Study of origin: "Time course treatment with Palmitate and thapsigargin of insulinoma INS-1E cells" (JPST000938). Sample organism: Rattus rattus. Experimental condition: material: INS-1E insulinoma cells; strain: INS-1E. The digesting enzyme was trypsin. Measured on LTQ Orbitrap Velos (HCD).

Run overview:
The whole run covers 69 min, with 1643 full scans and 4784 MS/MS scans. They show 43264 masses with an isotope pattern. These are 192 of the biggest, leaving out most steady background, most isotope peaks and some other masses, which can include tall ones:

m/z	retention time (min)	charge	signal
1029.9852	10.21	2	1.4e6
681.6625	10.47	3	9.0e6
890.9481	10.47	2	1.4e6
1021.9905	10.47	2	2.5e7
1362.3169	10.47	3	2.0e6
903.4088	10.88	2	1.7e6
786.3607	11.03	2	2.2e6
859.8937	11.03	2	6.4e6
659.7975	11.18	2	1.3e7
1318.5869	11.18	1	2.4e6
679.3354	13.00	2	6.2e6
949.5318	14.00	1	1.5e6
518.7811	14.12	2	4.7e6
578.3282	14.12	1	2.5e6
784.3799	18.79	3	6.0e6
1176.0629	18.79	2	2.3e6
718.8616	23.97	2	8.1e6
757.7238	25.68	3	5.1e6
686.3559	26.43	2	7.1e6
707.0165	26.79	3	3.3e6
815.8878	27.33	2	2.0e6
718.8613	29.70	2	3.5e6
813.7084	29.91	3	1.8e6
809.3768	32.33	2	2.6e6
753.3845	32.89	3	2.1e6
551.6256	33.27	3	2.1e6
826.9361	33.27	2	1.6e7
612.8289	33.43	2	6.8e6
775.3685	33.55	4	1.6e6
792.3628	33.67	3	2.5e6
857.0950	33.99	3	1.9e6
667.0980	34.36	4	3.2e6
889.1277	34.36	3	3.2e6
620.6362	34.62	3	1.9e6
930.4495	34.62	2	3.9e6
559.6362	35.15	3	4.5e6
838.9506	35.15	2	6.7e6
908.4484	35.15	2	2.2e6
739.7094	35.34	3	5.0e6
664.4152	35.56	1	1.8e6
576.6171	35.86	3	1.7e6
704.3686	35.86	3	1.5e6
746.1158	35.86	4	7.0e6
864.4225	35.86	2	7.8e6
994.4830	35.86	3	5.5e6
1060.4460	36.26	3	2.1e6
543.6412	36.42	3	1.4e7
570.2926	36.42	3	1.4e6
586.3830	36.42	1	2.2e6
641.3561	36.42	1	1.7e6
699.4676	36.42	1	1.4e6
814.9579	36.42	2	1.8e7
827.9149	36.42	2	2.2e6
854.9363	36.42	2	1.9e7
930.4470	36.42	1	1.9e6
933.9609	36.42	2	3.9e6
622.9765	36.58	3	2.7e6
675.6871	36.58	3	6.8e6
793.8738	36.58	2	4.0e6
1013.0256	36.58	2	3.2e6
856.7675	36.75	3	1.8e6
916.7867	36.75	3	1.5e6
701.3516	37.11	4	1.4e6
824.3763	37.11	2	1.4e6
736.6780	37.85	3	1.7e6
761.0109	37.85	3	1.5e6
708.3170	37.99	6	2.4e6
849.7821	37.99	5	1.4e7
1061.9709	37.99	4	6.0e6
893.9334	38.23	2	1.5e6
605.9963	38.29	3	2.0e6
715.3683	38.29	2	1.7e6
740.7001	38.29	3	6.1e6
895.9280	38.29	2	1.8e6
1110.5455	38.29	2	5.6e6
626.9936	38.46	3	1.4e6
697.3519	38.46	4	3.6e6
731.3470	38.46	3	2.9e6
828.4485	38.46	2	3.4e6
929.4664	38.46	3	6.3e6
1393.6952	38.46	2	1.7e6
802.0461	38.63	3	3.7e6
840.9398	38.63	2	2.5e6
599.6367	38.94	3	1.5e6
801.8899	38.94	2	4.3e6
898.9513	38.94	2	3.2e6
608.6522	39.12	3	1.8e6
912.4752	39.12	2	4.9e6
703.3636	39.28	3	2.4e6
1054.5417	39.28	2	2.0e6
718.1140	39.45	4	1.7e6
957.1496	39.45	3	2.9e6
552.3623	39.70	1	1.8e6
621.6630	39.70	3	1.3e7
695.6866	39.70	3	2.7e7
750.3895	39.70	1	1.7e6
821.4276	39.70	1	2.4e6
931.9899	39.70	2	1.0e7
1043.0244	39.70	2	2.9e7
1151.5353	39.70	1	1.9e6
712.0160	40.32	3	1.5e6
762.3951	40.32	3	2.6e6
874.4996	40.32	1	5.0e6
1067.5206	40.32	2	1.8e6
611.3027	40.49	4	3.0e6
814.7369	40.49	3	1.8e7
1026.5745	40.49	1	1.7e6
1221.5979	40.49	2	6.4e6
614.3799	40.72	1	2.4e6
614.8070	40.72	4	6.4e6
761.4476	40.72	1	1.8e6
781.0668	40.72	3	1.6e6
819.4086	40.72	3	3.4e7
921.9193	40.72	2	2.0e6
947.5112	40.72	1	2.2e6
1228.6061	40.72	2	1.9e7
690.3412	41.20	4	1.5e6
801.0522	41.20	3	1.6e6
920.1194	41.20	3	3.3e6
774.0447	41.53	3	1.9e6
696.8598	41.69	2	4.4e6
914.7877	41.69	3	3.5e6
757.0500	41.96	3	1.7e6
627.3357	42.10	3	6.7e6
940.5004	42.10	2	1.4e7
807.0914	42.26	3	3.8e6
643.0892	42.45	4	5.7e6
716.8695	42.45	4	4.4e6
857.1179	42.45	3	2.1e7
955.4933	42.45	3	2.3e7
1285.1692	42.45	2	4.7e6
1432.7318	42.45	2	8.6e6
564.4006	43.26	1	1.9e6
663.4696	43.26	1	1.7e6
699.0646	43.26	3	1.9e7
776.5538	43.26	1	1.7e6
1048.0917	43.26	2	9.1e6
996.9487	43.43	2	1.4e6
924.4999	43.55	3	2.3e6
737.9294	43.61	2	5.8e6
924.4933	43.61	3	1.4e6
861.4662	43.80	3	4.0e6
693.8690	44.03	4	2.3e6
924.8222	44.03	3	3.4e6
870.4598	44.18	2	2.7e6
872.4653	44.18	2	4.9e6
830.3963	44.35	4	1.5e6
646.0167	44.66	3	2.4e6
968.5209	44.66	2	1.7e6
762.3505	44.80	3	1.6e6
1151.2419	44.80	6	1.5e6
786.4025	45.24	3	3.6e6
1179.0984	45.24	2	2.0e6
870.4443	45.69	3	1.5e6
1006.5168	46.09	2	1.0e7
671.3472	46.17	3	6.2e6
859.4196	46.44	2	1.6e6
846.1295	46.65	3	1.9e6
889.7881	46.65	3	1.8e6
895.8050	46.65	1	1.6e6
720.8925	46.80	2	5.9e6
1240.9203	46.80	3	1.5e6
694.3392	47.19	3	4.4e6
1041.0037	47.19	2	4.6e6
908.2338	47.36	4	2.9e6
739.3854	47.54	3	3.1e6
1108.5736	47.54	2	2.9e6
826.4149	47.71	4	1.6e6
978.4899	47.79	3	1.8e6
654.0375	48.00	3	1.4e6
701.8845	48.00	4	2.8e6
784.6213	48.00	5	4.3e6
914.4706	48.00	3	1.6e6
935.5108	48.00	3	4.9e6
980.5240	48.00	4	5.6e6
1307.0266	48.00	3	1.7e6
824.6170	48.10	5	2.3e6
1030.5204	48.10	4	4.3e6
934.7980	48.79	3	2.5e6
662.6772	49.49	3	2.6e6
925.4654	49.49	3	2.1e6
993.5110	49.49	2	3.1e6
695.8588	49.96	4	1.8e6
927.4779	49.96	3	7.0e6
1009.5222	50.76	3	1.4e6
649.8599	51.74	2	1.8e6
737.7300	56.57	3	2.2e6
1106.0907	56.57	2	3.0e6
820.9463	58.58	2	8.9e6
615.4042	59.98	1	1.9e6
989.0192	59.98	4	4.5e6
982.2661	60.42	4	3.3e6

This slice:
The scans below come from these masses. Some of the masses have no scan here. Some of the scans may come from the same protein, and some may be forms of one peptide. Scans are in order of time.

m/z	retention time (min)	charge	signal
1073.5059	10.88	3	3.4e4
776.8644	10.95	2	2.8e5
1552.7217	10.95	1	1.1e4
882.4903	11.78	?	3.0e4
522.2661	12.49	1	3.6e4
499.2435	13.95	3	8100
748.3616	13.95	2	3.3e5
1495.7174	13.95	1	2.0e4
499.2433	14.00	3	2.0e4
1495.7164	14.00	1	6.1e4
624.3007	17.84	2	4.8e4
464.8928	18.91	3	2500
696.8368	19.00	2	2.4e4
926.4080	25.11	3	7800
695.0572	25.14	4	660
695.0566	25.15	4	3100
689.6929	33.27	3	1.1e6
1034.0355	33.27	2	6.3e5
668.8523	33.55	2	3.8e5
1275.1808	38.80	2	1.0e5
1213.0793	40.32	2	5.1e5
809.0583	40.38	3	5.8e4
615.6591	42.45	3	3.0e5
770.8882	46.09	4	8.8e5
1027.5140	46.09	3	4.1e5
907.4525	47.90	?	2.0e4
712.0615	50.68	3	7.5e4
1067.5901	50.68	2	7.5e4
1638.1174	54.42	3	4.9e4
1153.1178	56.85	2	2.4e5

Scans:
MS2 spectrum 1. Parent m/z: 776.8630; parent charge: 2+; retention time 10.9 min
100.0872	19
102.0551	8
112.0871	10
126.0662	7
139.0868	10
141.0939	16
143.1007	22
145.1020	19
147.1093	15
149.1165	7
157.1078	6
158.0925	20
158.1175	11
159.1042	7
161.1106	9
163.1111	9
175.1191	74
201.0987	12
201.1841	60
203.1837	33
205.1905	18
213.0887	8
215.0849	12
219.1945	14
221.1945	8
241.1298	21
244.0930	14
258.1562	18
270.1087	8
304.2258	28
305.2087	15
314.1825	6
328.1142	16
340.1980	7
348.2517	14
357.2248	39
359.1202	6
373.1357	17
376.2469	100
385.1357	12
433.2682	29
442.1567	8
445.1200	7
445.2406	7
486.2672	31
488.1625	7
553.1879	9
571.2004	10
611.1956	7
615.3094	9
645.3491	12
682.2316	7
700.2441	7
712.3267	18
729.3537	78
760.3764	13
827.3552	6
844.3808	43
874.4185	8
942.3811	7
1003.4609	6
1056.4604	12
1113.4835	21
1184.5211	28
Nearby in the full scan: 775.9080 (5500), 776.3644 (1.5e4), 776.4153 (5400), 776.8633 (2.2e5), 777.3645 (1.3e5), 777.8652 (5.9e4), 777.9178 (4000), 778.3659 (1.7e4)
Assigned peaks:
175.1191 → y1
376.2469 → b1
433.2682 → b2
645.3491 → b4
760.3764 → b5
874.4185 → b6
1003.4609 → b7
157.1078 → y1-H2O
158.0925 → y1-NH3
258.1562 → y2-CH4SO
357.2248 → y3-CH4SO
486.2672 → y4-CH4SO
615.3094 → y5-CH4SO
729.3537 → y6-CH4SO
844.3808 → y7-CH4SO
1056.4604 → y9-CH4SO
1113.4835 → y10-CH4SO
348.2517 → a1
270.1087 → int(GPD)
328.1142 → int(PDD)
359.1202 → int(DNE)
373.1357 → int(NEE)
385.1357 → int(GPDD)
442.1567 → int(PDDN)
488.1625 → int(DNEE)
571.2004 → int(PDDNE)
700.2441 → int(PDDNEE)
102.0551 → immonium E
112.0871 → immonium R-NH3
305.2087 → cleaved tag
Top hit: [iTRAQ8plex]-AGPDDNEEVM[Oxidation]R (99%)

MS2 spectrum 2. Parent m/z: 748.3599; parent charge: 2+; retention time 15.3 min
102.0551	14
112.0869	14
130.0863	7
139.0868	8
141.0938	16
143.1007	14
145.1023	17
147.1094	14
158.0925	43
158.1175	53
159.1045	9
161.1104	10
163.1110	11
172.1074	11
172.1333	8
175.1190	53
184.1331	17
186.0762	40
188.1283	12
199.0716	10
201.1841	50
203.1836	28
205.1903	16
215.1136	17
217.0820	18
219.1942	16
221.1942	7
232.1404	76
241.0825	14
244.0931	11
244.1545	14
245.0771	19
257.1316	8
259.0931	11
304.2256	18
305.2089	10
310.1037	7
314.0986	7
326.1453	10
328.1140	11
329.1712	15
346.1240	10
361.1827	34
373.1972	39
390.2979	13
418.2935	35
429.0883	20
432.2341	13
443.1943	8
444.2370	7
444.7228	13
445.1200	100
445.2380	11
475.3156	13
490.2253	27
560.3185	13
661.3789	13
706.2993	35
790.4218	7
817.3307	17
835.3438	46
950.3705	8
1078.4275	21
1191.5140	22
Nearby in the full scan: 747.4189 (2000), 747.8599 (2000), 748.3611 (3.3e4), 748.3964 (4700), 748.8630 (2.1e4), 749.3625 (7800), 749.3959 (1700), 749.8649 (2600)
Assigned peaks:
175.1190 → y1
232.1404 → y2
361.1827 → y3
490.2253 → y4
706.2993 → y6
835.3438 → y7
950.3705 → y8
1078.4275 → y10
418.2935 → b1
475.3156 → b2
661.3789 → b4
790.4218 → b5
158.0925 → y1-NH3
215.1136 → y2-NH3
817.3307 → y7-H2O
390.2979 → a1
244.0931 → int(GAD)
328.1140 → int(ESE-H2O)
346.1240 → int(ESE)
102.0551 → immonium E
112.0869 → immonium R-NH3
305.2089 → cleaved tag
Top hit: [iTRAQ8plex]-LGADESEEEGR (99%)

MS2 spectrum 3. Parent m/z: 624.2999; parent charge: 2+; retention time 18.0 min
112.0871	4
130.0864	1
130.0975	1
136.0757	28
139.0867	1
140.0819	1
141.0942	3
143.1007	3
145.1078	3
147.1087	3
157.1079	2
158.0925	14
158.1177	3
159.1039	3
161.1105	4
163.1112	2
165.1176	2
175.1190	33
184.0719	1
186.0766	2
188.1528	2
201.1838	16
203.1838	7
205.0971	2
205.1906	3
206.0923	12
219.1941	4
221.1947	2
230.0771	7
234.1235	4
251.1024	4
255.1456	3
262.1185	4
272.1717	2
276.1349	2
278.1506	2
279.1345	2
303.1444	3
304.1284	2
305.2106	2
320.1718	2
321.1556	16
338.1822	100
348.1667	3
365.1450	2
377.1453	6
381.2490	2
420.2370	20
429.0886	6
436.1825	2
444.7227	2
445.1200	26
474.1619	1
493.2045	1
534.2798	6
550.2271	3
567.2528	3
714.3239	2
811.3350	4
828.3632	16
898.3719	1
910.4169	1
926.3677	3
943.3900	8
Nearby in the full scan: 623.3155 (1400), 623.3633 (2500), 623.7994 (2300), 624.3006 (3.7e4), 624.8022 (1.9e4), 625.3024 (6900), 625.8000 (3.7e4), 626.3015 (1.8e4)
Assigned peaks: none made
Top hit: no confident match

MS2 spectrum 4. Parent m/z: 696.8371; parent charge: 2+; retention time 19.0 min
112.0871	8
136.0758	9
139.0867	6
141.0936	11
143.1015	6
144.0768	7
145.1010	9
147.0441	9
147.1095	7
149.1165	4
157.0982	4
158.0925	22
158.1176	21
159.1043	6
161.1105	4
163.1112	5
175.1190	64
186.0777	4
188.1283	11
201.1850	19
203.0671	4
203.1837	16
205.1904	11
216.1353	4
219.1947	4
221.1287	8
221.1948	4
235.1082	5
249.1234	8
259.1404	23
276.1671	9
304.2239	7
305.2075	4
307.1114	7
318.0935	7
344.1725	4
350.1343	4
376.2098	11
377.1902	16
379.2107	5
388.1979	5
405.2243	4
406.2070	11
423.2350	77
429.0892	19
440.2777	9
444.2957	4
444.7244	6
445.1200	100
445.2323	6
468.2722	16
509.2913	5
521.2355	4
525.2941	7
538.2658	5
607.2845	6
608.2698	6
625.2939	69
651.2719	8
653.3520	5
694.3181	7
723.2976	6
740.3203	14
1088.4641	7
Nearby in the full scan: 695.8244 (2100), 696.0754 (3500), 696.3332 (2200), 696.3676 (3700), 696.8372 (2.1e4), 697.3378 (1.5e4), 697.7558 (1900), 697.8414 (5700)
Assigned peaks:
175.1190 → y1
276.1671 → y2
423.2350 → y3
538.2658 → y4
625.2939 → y5
740.3203 → y6
468.2722 → b1
525.2941 → b2
653.3520 → b3
158.0925 → y1-NH3
259.1404 → y2-NH3
405.2243 → y3-H2O
406.2070 → y3-NH3
521.2355 → y4-NH3
607.2845 → y5-H2O
608.2698 → y5-NH3
723.2976 → y6-NH3
440.2777 → a1
203.0671 → int(N[Deamidated]S)
221.1287 → int(FT-CO)
249.1234 → int(FT)
318.0935 → int(N[Deamidated]SD)
350.1343 → int(SDF)
112.0871 → immonium R-NH3
136.0758 → immonium Y
305.2075 → cleaved tag
Top hit: [iTRAQ8plex]-YGQN[Deamidated]SDFTR (99%)

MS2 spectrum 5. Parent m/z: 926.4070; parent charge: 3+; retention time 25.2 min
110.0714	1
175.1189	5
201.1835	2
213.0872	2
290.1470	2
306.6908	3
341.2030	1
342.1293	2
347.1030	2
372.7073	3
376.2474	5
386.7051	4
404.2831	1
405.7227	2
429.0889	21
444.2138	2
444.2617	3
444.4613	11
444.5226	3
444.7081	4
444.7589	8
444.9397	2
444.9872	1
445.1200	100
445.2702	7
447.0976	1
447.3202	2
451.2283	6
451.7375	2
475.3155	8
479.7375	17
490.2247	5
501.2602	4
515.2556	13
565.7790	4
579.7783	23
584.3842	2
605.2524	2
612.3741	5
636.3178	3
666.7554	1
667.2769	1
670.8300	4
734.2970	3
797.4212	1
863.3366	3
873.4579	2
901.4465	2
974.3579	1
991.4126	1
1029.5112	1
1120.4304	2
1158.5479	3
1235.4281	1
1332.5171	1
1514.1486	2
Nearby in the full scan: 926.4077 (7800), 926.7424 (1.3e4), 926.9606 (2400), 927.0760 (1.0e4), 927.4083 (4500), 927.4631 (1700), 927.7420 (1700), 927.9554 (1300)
Assigned peaks:
175.1189 → y1
290.1470 → y2
490.2247 → y4
605.2524 → y5
734.2970 → y6
863.3366 → y7
1120.4304 → y9
1332.5171 → y11
666.7554 → y11²⁺
376.2474 → b1
475.3155 → b2
612.3741 → b3
306.6908 → b3²⁺
386.7051 → b4²⁺
901.4465 → b5
451.2283 → b5²⁺
479.7375 → b6²⁺
1029.5112 → b7
515.2556 → b7²⁺
1158.5479 → b8
579.7783 → b8²⁺
636.3178 → b9²⁺
974.3579 → y8-NH3
670.8300 → b10-H2O²⁺
447.3202 → a2
584.3842 → a3
873.4579 → a5
213.0872 → int(PD)
342.1293 → int(PDE)
347.1030 → int(C[Carbamidomethyl]EG)
110.0714 → immonium H
451.7375 → b5²⁺ M+1
Top hit: [iTRAQ8plex]-AVHC[Carbamidomethyl]EGAELSSPDEQEEDAEDR (99%)

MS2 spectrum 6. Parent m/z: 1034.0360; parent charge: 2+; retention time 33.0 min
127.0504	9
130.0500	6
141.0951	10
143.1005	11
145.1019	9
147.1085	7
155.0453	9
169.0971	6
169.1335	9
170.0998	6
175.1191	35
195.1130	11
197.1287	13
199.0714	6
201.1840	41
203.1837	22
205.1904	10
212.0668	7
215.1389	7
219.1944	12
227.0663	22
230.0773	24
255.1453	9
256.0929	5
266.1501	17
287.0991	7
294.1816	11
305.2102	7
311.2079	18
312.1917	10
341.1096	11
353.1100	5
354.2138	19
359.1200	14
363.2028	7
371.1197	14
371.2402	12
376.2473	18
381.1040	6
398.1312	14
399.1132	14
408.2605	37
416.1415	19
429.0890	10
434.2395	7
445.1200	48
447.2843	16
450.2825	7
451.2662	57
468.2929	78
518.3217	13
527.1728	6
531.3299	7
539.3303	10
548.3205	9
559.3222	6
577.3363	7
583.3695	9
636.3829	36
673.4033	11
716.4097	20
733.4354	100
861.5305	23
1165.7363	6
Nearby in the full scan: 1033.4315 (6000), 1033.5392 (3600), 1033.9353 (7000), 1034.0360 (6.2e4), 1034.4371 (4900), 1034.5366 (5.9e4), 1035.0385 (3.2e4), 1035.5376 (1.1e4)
Assigned peaks:
175.1191 → y1
371.2402 → y3
468.2929 → y4
539.3303 → y5
636.3829 → y6
733.4354 → y7
1165.7363 → y8
583.3695 → y8²⁺
130.0500 → b1
359.1200 → b3
416.1415 → b4
354.2138 → y3-NH3
450.2825 → y4-H2O
451.2662 → y4-NH3
716.4097 → y7-NH3
227.0663 → b2-H2O
341.1096 → b3-H2O
398.1312 → b4-H2O
399.1132 → b4-NH3
527.1728 → b5-H2O
169.0971 → int(PA)
169.1335 → int(PV-CO)
195.1130 → int(PP)
197.1287 → int(PV)
230.0773 → int(DN)
266.1501 → int(PPA)
287.0991 → int(DNG)
294.1816 → int(PPV)
363.2028 → int(PPAP)
559.3222 → int(PPAPPV)
305.2102 → cleaved tag
Top hit: [Acetyl]-SDNGELEDK[iTRAQ8plex]PPAPPVR (99%)

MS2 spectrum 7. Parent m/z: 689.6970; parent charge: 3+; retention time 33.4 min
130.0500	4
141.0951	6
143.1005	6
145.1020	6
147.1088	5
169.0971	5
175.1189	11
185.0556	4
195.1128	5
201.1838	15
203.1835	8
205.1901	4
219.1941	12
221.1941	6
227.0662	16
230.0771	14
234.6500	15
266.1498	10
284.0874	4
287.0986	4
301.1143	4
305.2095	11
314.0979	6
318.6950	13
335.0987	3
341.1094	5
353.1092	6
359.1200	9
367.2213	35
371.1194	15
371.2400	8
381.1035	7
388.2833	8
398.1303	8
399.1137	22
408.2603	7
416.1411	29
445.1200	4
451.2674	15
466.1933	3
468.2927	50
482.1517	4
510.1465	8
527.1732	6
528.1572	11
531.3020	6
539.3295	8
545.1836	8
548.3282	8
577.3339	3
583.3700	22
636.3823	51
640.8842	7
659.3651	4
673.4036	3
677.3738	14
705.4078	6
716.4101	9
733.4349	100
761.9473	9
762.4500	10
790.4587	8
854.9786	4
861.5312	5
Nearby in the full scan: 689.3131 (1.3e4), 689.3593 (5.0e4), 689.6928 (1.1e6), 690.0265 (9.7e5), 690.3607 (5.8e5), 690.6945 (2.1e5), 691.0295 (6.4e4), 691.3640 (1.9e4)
The same neutral mass as scan 6, at another charge and at about the same time. The peaks in common include scan 6's b4, y1, y3, y4, y5, y6, y7 and y8²⁺.
Assigned peaks:
175.1189 → y1
371.2400 → y3
468.2927 → y4
234.6500 → y4²⁺
539.3295 → y5
636.3823 → y6
318.6950 → y6²⁺
733.4349 → y7
367.2213 → y7²⁺
583.3700 → y8²⁺
640.8842 → y9²⁺
705.4078 → y10²⁺
761.9473 → y11²⁺
854.9786 → y13²⁺
130.0500 → b1
359.1200 → b3
416.1411 → b4
545.1836 → b5
451.2674 → y4-NH3
716.4101 → y7-NH3
227.0662 → b2-H2O
341.1094 → b3-H2O
398.1303 → b4-H2O
399.1137 → b4-NH3
527.1732 → b5-H2O
528.1572 → b5-NH3
169.0971 → int(PA)
195.1128 → int(PP)
230.0771 → int(DN)
266.1498 → int(PPA)
287.0986 → int(DNG)
301.1143 → int(NGE)
548.3282 → int(DK[iTRAQ8plex])
659.3651 → int(EDK[iTRAQ8plex]-H2O)
677.3738 → int(EDK[iTRAQ8plex])
790.4587 → int(LEDK[iTRAQ8plex])
305.2095 → cleaved tag
762.4500 → y11²⁺ M+1
Top hit: [Acetyl]-SDNGELEDK[iTRAQ8plex]PPAPPVR (99%)

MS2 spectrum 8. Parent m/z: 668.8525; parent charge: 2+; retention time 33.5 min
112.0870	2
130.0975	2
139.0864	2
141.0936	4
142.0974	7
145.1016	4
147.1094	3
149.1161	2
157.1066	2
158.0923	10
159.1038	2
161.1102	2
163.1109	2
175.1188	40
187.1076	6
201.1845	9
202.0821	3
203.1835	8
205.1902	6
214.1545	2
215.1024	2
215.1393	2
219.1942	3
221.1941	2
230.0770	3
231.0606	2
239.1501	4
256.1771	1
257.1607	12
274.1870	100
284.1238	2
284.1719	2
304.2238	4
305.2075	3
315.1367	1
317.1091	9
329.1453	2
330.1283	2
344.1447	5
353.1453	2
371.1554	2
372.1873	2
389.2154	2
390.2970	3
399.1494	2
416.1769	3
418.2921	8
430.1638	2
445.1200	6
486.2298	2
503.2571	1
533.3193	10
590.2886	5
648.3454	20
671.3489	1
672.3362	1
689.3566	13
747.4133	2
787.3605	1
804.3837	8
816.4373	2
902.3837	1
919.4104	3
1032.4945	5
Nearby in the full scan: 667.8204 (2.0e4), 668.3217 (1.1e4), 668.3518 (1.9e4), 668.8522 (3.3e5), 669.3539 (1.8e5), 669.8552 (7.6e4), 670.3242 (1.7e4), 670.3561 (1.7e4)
Assigned peaks:
175.1188 → y1
274.1870 → y2
389.2154 → y3
503.2571 → y4
590.2886 → y5
689.3566 → y6
804.3837 → y7
919.4104 → y8
418.2921 → b1
533.3193 → b2
648.3454 → b3
747.4133 → b4
157.1066 → y1-H2O
158.0923 → y1-NH3
256.1771 → y2-H2O
257.1607 → y2-NH3
372.1873 → y3-NH3
486.2298 → y4-NH3
671.3489 → y6-H2O
672.3362 → y6-NH3
787.3605 → y7-NH3
902.3837 → y8-NH3
816.4373 → b5-H2O
390.2970 → a1
187.1076 → int(VS)
202.0821 → int(SN)
215.1024 → int(DV)
230.0770 → int(ND)
231.0606 → int(DD)
317.1091 → int(SND)
329.1453 → int(NDV)
330.1283 → int(DDV)
416.1769 → int(DVSN)
112.0870 → immonium R-NH3
305.2075 → cleaved tag
Top hit: [iTRAQ8plex]-LDDVSNDVR (99%)

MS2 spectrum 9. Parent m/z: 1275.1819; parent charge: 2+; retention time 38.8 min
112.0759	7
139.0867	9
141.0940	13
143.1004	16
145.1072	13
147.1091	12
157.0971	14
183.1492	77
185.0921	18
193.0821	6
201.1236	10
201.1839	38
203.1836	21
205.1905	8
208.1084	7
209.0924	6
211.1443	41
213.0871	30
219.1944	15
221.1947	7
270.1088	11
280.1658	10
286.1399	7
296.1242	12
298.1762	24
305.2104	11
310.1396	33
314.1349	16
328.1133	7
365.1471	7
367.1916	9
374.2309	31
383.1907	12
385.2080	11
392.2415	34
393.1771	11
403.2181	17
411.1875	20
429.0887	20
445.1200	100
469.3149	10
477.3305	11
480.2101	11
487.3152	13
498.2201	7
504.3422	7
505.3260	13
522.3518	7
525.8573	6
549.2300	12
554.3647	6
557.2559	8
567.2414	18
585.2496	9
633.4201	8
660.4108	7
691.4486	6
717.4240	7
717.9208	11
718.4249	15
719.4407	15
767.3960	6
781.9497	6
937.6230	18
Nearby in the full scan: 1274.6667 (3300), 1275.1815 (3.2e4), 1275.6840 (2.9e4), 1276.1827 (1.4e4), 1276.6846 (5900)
Assigned peaks:
193.0821 → y2
403.2181 → y4
392.2415 → b1
505.3260 → b2
937.6230 → b3
781.9497 → b9²⁺
385.2080 → y4-H2O
487.3152 → b2-H2O
477.3305 → a2
305.2104 → cleaved tag
Top hit: [iTRAQ8plex]-SLK[iTRAQ8plex]LGPDDQPPDTSSPLSS (90%)

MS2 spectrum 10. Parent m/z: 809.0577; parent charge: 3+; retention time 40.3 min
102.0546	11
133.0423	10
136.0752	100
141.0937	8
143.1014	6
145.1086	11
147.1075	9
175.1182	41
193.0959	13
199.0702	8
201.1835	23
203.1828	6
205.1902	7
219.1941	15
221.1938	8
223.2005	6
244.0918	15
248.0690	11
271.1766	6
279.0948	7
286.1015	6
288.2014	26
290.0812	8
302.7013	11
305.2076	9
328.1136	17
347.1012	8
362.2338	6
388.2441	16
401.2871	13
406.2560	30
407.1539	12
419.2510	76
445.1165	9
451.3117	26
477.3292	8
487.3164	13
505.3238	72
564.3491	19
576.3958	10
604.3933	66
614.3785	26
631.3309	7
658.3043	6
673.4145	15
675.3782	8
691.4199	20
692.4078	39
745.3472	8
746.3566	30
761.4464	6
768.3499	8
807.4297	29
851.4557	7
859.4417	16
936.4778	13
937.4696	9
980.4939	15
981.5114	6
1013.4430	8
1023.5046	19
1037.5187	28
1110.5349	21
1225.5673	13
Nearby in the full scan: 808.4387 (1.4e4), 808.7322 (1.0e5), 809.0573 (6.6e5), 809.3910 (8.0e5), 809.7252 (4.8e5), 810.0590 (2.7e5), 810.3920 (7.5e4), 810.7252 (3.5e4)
Assigned peaks:
175.1182 → y1
288.2014 → y2
401.2871 → y3
564.3491 → y4
692.4078 → y5
807.4297 → y6
936.4778 → y7
1023.5046 → y8
1110.5349 → y9
1225.5673 → y10
406.2560 → b1
505.3238 → b2
604.3933 → b3
691.4199 → b4
851.4557 → b5
980.4939 → b6
1037.5187 → b7
271.1766 → y2-NH3
675.3782 → y5-NH3
487.3164 → b2-H2O
673.4145 → b4-H2O
477.3292 → a2
576.3958 → a3
244.0918 → int(DQ)
248.0690 → int(SC[Carbamidomethyl])
279.0948 → int(YD)
290.0812 → int(C[Carbamidomethyl]E)
347.1012 → int(C[Carbamidomethyl]EG)
407.1539 → int(DQY)
102.0546 → immonium E
133.0423 → immonium C(cam)
136.0752 → immonium Y
305.2076 → cleaved tag
937.4696 → y7 M+1
981.5114 → b6 M+1
Top hit: [iTRAQ8plex]-TVVSC[Carbamidomethyl]EGYDSSEDQYILR (99%)

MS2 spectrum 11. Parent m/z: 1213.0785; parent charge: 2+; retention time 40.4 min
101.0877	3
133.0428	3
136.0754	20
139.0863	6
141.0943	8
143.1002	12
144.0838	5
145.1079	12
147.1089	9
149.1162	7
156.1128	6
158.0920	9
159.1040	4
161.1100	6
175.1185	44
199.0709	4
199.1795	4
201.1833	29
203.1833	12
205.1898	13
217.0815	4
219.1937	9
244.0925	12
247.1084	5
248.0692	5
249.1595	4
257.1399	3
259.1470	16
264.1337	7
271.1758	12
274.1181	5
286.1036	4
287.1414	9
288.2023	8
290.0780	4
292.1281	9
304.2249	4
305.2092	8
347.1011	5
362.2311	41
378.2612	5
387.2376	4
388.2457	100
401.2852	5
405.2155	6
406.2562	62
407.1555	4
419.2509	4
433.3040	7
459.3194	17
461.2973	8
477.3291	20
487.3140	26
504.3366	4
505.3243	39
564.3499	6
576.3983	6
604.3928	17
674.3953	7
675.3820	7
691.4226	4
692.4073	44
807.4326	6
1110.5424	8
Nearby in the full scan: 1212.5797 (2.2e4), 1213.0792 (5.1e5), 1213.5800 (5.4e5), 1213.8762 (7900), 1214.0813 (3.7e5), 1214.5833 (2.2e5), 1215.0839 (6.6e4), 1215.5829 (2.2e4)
The same neutral mass as scan 10, at another charge and at about the same time. The peaks in common include scan 10's b4, y1, y2, y3, y4, y5, y6 and y9.
Assigned peaks:
175.1185 → y1
288.2023 → y2
401.2852 → y3
564.3499 → y4
692.4073 → y5
807.4326 → y6
1110.5424 → y9
406.2562 → b1
505.3243 → b2
604.3928 → b3
691.4226 → b4
158.0920 → y1-NH3
271.1758 → y2-NH3
675.3820 → y5-NH3
487.3140 → b2-H2O
378.2612 → a1
477.3291 → a2
576.3983 → a3
199.0709 → int(SE-H2O)
217.0815 → int(SE)
244.0925 → int(DQ)
248.0692 → int(SC[Carbamidomethyl])
264.1337 → int(QY-CO)
290.0780 → int(C[Carbamidomethyl]E)
292.1281 → int(QY)
347.1011 → int(C[Carbamidomethyl]EG)
405.2155 → int(QYI)
407.1555 → int(DQY)
133.0428 → immonium C(cam)
136.0754 → immonium Y
305.2092 → cleaved tag
Top hit: [iTRAQ8plex]-TVVSC[Carbamidomethyl]EGYDSSEDQYILR (99%)

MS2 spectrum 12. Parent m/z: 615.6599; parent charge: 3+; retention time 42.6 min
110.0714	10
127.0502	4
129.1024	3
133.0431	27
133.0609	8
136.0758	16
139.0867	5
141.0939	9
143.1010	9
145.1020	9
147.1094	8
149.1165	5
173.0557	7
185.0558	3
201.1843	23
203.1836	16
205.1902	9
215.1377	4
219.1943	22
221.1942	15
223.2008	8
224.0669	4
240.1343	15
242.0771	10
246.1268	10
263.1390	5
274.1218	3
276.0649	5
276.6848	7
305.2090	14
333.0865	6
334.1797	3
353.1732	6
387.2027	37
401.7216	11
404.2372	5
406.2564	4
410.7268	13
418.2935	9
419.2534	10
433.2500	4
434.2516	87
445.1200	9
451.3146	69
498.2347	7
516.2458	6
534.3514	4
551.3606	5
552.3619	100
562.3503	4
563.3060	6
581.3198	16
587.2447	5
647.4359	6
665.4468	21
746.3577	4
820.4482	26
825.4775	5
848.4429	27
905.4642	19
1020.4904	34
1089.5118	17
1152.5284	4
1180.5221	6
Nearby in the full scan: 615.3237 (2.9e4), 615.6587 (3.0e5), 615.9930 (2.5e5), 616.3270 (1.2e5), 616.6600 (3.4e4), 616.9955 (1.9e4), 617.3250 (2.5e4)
Assigned peaks: none made
Top hit: not identified

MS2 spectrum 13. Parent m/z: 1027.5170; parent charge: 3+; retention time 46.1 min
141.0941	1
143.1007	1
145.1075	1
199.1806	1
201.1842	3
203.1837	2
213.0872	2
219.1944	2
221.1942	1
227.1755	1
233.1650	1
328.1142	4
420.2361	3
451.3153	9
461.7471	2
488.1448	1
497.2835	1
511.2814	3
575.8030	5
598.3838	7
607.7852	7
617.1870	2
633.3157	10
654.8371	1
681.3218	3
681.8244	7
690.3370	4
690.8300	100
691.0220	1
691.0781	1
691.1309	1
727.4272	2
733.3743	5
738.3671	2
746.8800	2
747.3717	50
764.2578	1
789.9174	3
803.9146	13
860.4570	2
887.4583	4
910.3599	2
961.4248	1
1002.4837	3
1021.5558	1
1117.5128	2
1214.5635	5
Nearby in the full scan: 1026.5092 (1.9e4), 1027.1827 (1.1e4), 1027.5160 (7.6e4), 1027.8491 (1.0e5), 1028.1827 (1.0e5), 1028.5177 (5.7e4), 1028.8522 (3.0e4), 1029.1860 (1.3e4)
Assigned peaks:
451.3153 → y1
598.3838 → y2
727.4272 → y3
887.4583 → y4
1002.4837 → y5
1117.5128 → y6
1214.5635 → y7
607.7852 → y7²⁺
681.3218 → y8²⁺
420.2361 → b1
461.7471 → b6²⁺
1021.5558 → b7
511.2814 → b7²⁺
575.8030 → b8²⁺
633.3157 → b9²⁺
690.8300 → b10²⁺
747.3717 → b11²⁺
803.9146 → b12²⁺
860.4570 → b13²⁺
681.8244 → b10-H2O²⁺
738.3671 → b11-H2O²⁺
199.1806 → int(LI-CO)
213.0872 → int(PD)
227.1755 → int(LI)
328.1142 → int(PDD)
488.1448 → int(PDDC[Carbamidomethyl])
617.1870 → int(PDDC[Carbamidomethyl]E)
764.2578 → int(PDDC[Carbamidomethyl]EF)
Top hit: [iTRAQ8plex]-DRTSGTVEDDLIIFPDDC[Carbamidomethyl]EFK[iTRAQ8plex] (99%)

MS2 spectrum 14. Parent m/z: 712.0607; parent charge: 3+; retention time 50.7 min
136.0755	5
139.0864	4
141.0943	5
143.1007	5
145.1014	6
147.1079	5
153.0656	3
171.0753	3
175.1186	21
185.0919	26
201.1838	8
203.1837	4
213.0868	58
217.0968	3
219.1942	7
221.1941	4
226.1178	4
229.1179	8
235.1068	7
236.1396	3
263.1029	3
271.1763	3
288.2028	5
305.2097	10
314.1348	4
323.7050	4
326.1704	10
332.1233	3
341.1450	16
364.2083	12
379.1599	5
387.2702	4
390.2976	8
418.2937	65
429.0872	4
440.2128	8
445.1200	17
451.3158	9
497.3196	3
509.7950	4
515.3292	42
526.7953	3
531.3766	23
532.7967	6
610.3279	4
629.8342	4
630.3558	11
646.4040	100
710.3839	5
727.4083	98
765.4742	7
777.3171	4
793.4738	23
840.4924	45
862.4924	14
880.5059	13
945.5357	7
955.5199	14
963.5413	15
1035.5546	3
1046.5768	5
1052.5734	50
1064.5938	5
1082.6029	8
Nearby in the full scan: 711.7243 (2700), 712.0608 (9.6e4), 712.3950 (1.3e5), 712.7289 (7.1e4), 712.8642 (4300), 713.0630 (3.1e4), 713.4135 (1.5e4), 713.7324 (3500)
Assigned peaks:
175.1186 → y1
288.2028 → y2
387.2702 → y3
515.3292 → y4
630.3558 → y5
727.4083 → y6
364.2083 → y6²⁺
840.4924 → y7
955.5199 → y8
1052.5734 → y9
418.2937 → b1
531.3766 → b2
646.4040 → b3
793.4738 → b4
880.5059 → b5
1082.6029 → b7
271.1763 → y2-NH3
497.3196 → y4-H2O
710.3839 → y6-NH3
1035.5546 → y9-NH3
862.4924 → b5-H2O
963.5413 → b6-H2O
1064.5938 → b7-H2O
390.2976 → a1
765.4742 → a4
185.0919 → int(PD-CO)
213.0868 → int(PD)
217.0968 → int(FS-H2O)
229.1179 → int(LD)
235.1068 → int(FS)
263.1029 → int(DF)
314.1348 → int(TPD)
326.1704 → int(PDL)
341.1450 → int(PDQ)
440.2128 → int(PDQV)
305.2097 → cleaved tag
Top hit: [iTRAQ8plex]-ILDFSTTPDLPDQVLR (99%)

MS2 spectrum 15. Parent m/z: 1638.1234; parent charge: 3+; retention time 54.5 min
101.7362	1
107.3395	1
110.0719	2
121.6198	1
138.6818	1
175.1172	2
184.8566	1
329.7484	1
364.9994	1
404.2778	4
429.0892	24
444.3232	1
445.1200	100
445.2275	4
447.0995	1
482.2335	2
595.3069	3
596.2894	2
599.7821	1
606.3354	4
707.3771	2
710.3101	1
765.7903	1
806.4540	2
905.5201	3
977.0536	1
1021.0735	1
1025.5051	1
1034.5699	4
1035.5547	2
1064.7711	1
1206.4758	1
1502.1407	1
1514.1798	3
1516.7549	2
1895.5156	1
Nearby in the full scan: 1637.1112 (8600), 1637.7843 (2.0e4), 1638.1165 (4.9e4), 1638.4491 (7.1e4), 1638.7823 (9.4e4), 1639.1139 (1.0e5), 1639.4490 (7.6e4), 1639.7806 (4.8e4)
Assigned peaks:
175.1172 → y1
482.2335 → y3
595.3069 → y4
710.3101 → y5
1206.4758 → y19²⁺
404.2778 → b1
606.3354 → b3
707.3771 → b4
806.4540 → b5
905.5201 → b6
1034.5699 → b7
110.0719 → immonium H
Top hit: [iTRAQ8plex]-VSDTVVEPYNATLSIHQLVENTDETYC[Carbamidomethyl]IDNEALYDIC[Carbamidomethyl]FR with an M+1 precursor (75%) or something unlisted (25%)

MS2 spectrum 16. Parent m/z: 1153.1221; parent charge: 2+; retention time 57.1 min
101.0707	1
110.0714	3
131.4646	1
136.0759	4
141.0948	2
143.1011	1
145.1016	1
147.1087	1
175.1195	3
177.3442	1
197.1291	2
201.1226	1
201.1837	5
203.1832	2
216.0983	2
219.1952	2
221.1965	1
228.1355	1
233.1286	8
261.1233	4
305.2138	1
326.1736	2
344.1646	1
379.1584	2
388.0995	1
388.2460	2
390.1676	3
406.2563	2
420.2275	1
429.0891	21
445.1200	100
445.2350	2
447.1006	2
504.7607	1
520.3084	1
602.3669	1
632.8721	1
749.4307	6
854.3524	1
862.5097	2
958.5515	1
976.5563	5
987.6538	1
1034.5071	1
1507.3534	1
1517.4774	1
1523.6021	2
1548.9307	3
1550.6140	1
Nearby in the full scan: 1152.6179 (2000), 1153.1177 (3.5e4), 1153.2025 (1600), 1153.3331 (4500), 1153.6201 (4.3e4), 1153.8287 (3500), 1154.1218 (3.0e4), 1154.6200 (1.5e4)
Assigned peaks: none made
Top hit: no reliable match

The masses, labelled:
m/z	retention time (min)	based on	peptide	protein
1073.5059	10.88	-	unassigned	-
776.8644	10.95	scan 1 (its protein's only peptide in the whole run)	[iTRAQ8plex]-AGPDDNEEVM[Oxidation]R	Gtf2e1 (rests on one peptide)
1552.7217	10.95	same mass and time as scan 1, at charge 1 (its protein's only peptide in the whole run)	[iTRAQ8plex]-AGPDDNEEVM[Oxidation]R	Gtf2e1 (rests on one peptide)
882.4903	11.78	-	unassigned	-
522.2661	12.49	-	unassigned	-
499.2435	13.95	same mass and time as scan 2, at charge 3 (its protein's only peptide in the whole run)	[iTRAQ8plex]-LGADESEEEGR	Nrdc (rests on one peptide)
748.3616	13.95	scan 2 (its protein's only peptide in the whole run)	[iTRAQ8plex]-LGADESEEEGR	Nrdc (rests on one peptide)
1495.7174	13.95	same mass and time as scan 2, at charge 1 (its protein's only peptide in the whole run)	[iTRAQ8plex]-LGADESEEEGR	Nrdc (rests on one peptide)
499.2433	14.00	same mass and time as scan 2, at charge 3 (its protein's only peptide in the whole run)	[iTRAQ8plex]-LGADESEEEGR	Nrdc (rests on one peptide)
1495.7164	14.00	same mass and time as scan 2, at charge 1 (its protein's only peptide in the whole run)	[iTRAQ8plex]-LGADESEEEGR	Nrdc (rests on one peptide)
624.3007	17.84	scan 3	unassigned	-
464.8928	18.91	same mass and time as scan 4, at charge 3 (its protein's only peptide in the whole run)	[iTRAQ8plex]-YGQN[Deamidated]SDFTR	Signal recognition particle subunit SRP72 (A6JCW4) (rests on one peptide)
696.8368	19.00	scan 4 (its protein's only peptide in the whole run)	[iTRAQ8plex]-YGQN[Deamidated]SDFTR	Signal recognition particle subunit SRP72 (A6JCW4) (rests on one peptide)
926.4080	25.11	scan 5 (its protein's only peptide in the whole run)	[iTRAQ8plex]-AVHC[Carbamidomethyl]EGAELSSPDEQEEDAEDR	Ncapg (rests on one peptide)
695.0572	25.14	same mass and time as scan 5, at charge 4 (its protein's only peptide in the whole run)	[iTRAQ8plex]-AVHC[Carbamidomethyl]EGAELSSPDEQEEDAEDR	Ncapg (rests on one peptide)
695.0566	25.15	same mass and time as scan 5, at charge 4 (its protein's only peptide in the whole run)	[iTRAQ8plex]-AVHC[Carbamidomethyl]EGAELSSPDEQEEDAEDR	Ncapg (rests on one peptide)
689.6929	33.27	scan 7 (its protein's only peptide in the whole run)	[Acetyl]-SDNGELEDK[iTRAQ8plex]PPAPPVR	Pak2 (rests on one peptide)
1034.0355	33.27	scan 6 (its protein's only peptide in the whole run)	[Acetyl]-SDNGELEDK[iTRAQ8plex]PPAPPVR	Pak2 (rests on one peptide)
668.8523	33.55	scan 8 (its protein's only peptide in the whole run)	[iTRAQ8plex]-LDDVSNDVR	Dnaaf5 (rests on one peptide)
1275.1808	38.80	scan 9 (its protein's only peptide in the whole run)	[iTRAQ8plex]-SLK[iTRAQ8plex]LGPDDQPPDTSSPLSS	Dmac2 (rests on one peptide)
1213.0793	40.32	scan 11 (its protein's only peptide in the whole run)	[iTRAQ8plex]-TVVSC[Carbamidomethyl]EGYDSSEDQYILR	Saraf (rests on one peptide)
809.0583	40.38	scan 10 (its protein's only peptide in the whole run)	[iTRAQ8plex]-TVVSC[Carbamidomethyl]EGYDSSEDQYILR	Saraf (rests on one peptide)
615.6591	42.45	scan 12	unassigned	-
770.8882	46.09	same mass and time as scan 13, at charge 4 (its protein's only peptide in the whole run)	[iTRAQ8plex]-DRTSGTVEDDLIIFPDDC[Carbamidomethyl]EFK[iTRAQ8plex]	Adrm1 (rests on one peptide)
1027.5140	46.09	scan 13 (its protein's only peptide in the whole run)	[iTRAQ8plex]-DRTSGTVEDDLIIFPDDC[Carbamidomethyl]EFK[iTRAQ8plex]	Adrm1 (rests on one peptide)
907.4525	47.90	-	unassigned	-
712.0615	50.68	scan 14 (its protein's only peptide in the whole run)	[iTRAQ8plex]-ILDFSTTPDLPDQVLR	Rapgef2 (rests on one peptide)
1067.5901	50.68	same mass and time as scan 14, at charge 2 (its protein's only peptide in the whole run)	[iTRAQ8plex]-ILDFSTTPDLPDQVLR	Rapgef2 (rests on one peptide)
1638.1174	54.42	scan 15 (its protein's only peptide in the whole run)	[iTRAQ8plex]-VSDTVVEPYNATLSIHQLVENTDETYC[Carbamidomethyl]IDNEALYDIC[Carbamidomethyl]FR with an M+1 precursor (uncertain)	Tubb3, if the peptide is right (rests on one peptide)
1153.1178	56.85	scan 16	unassigned	-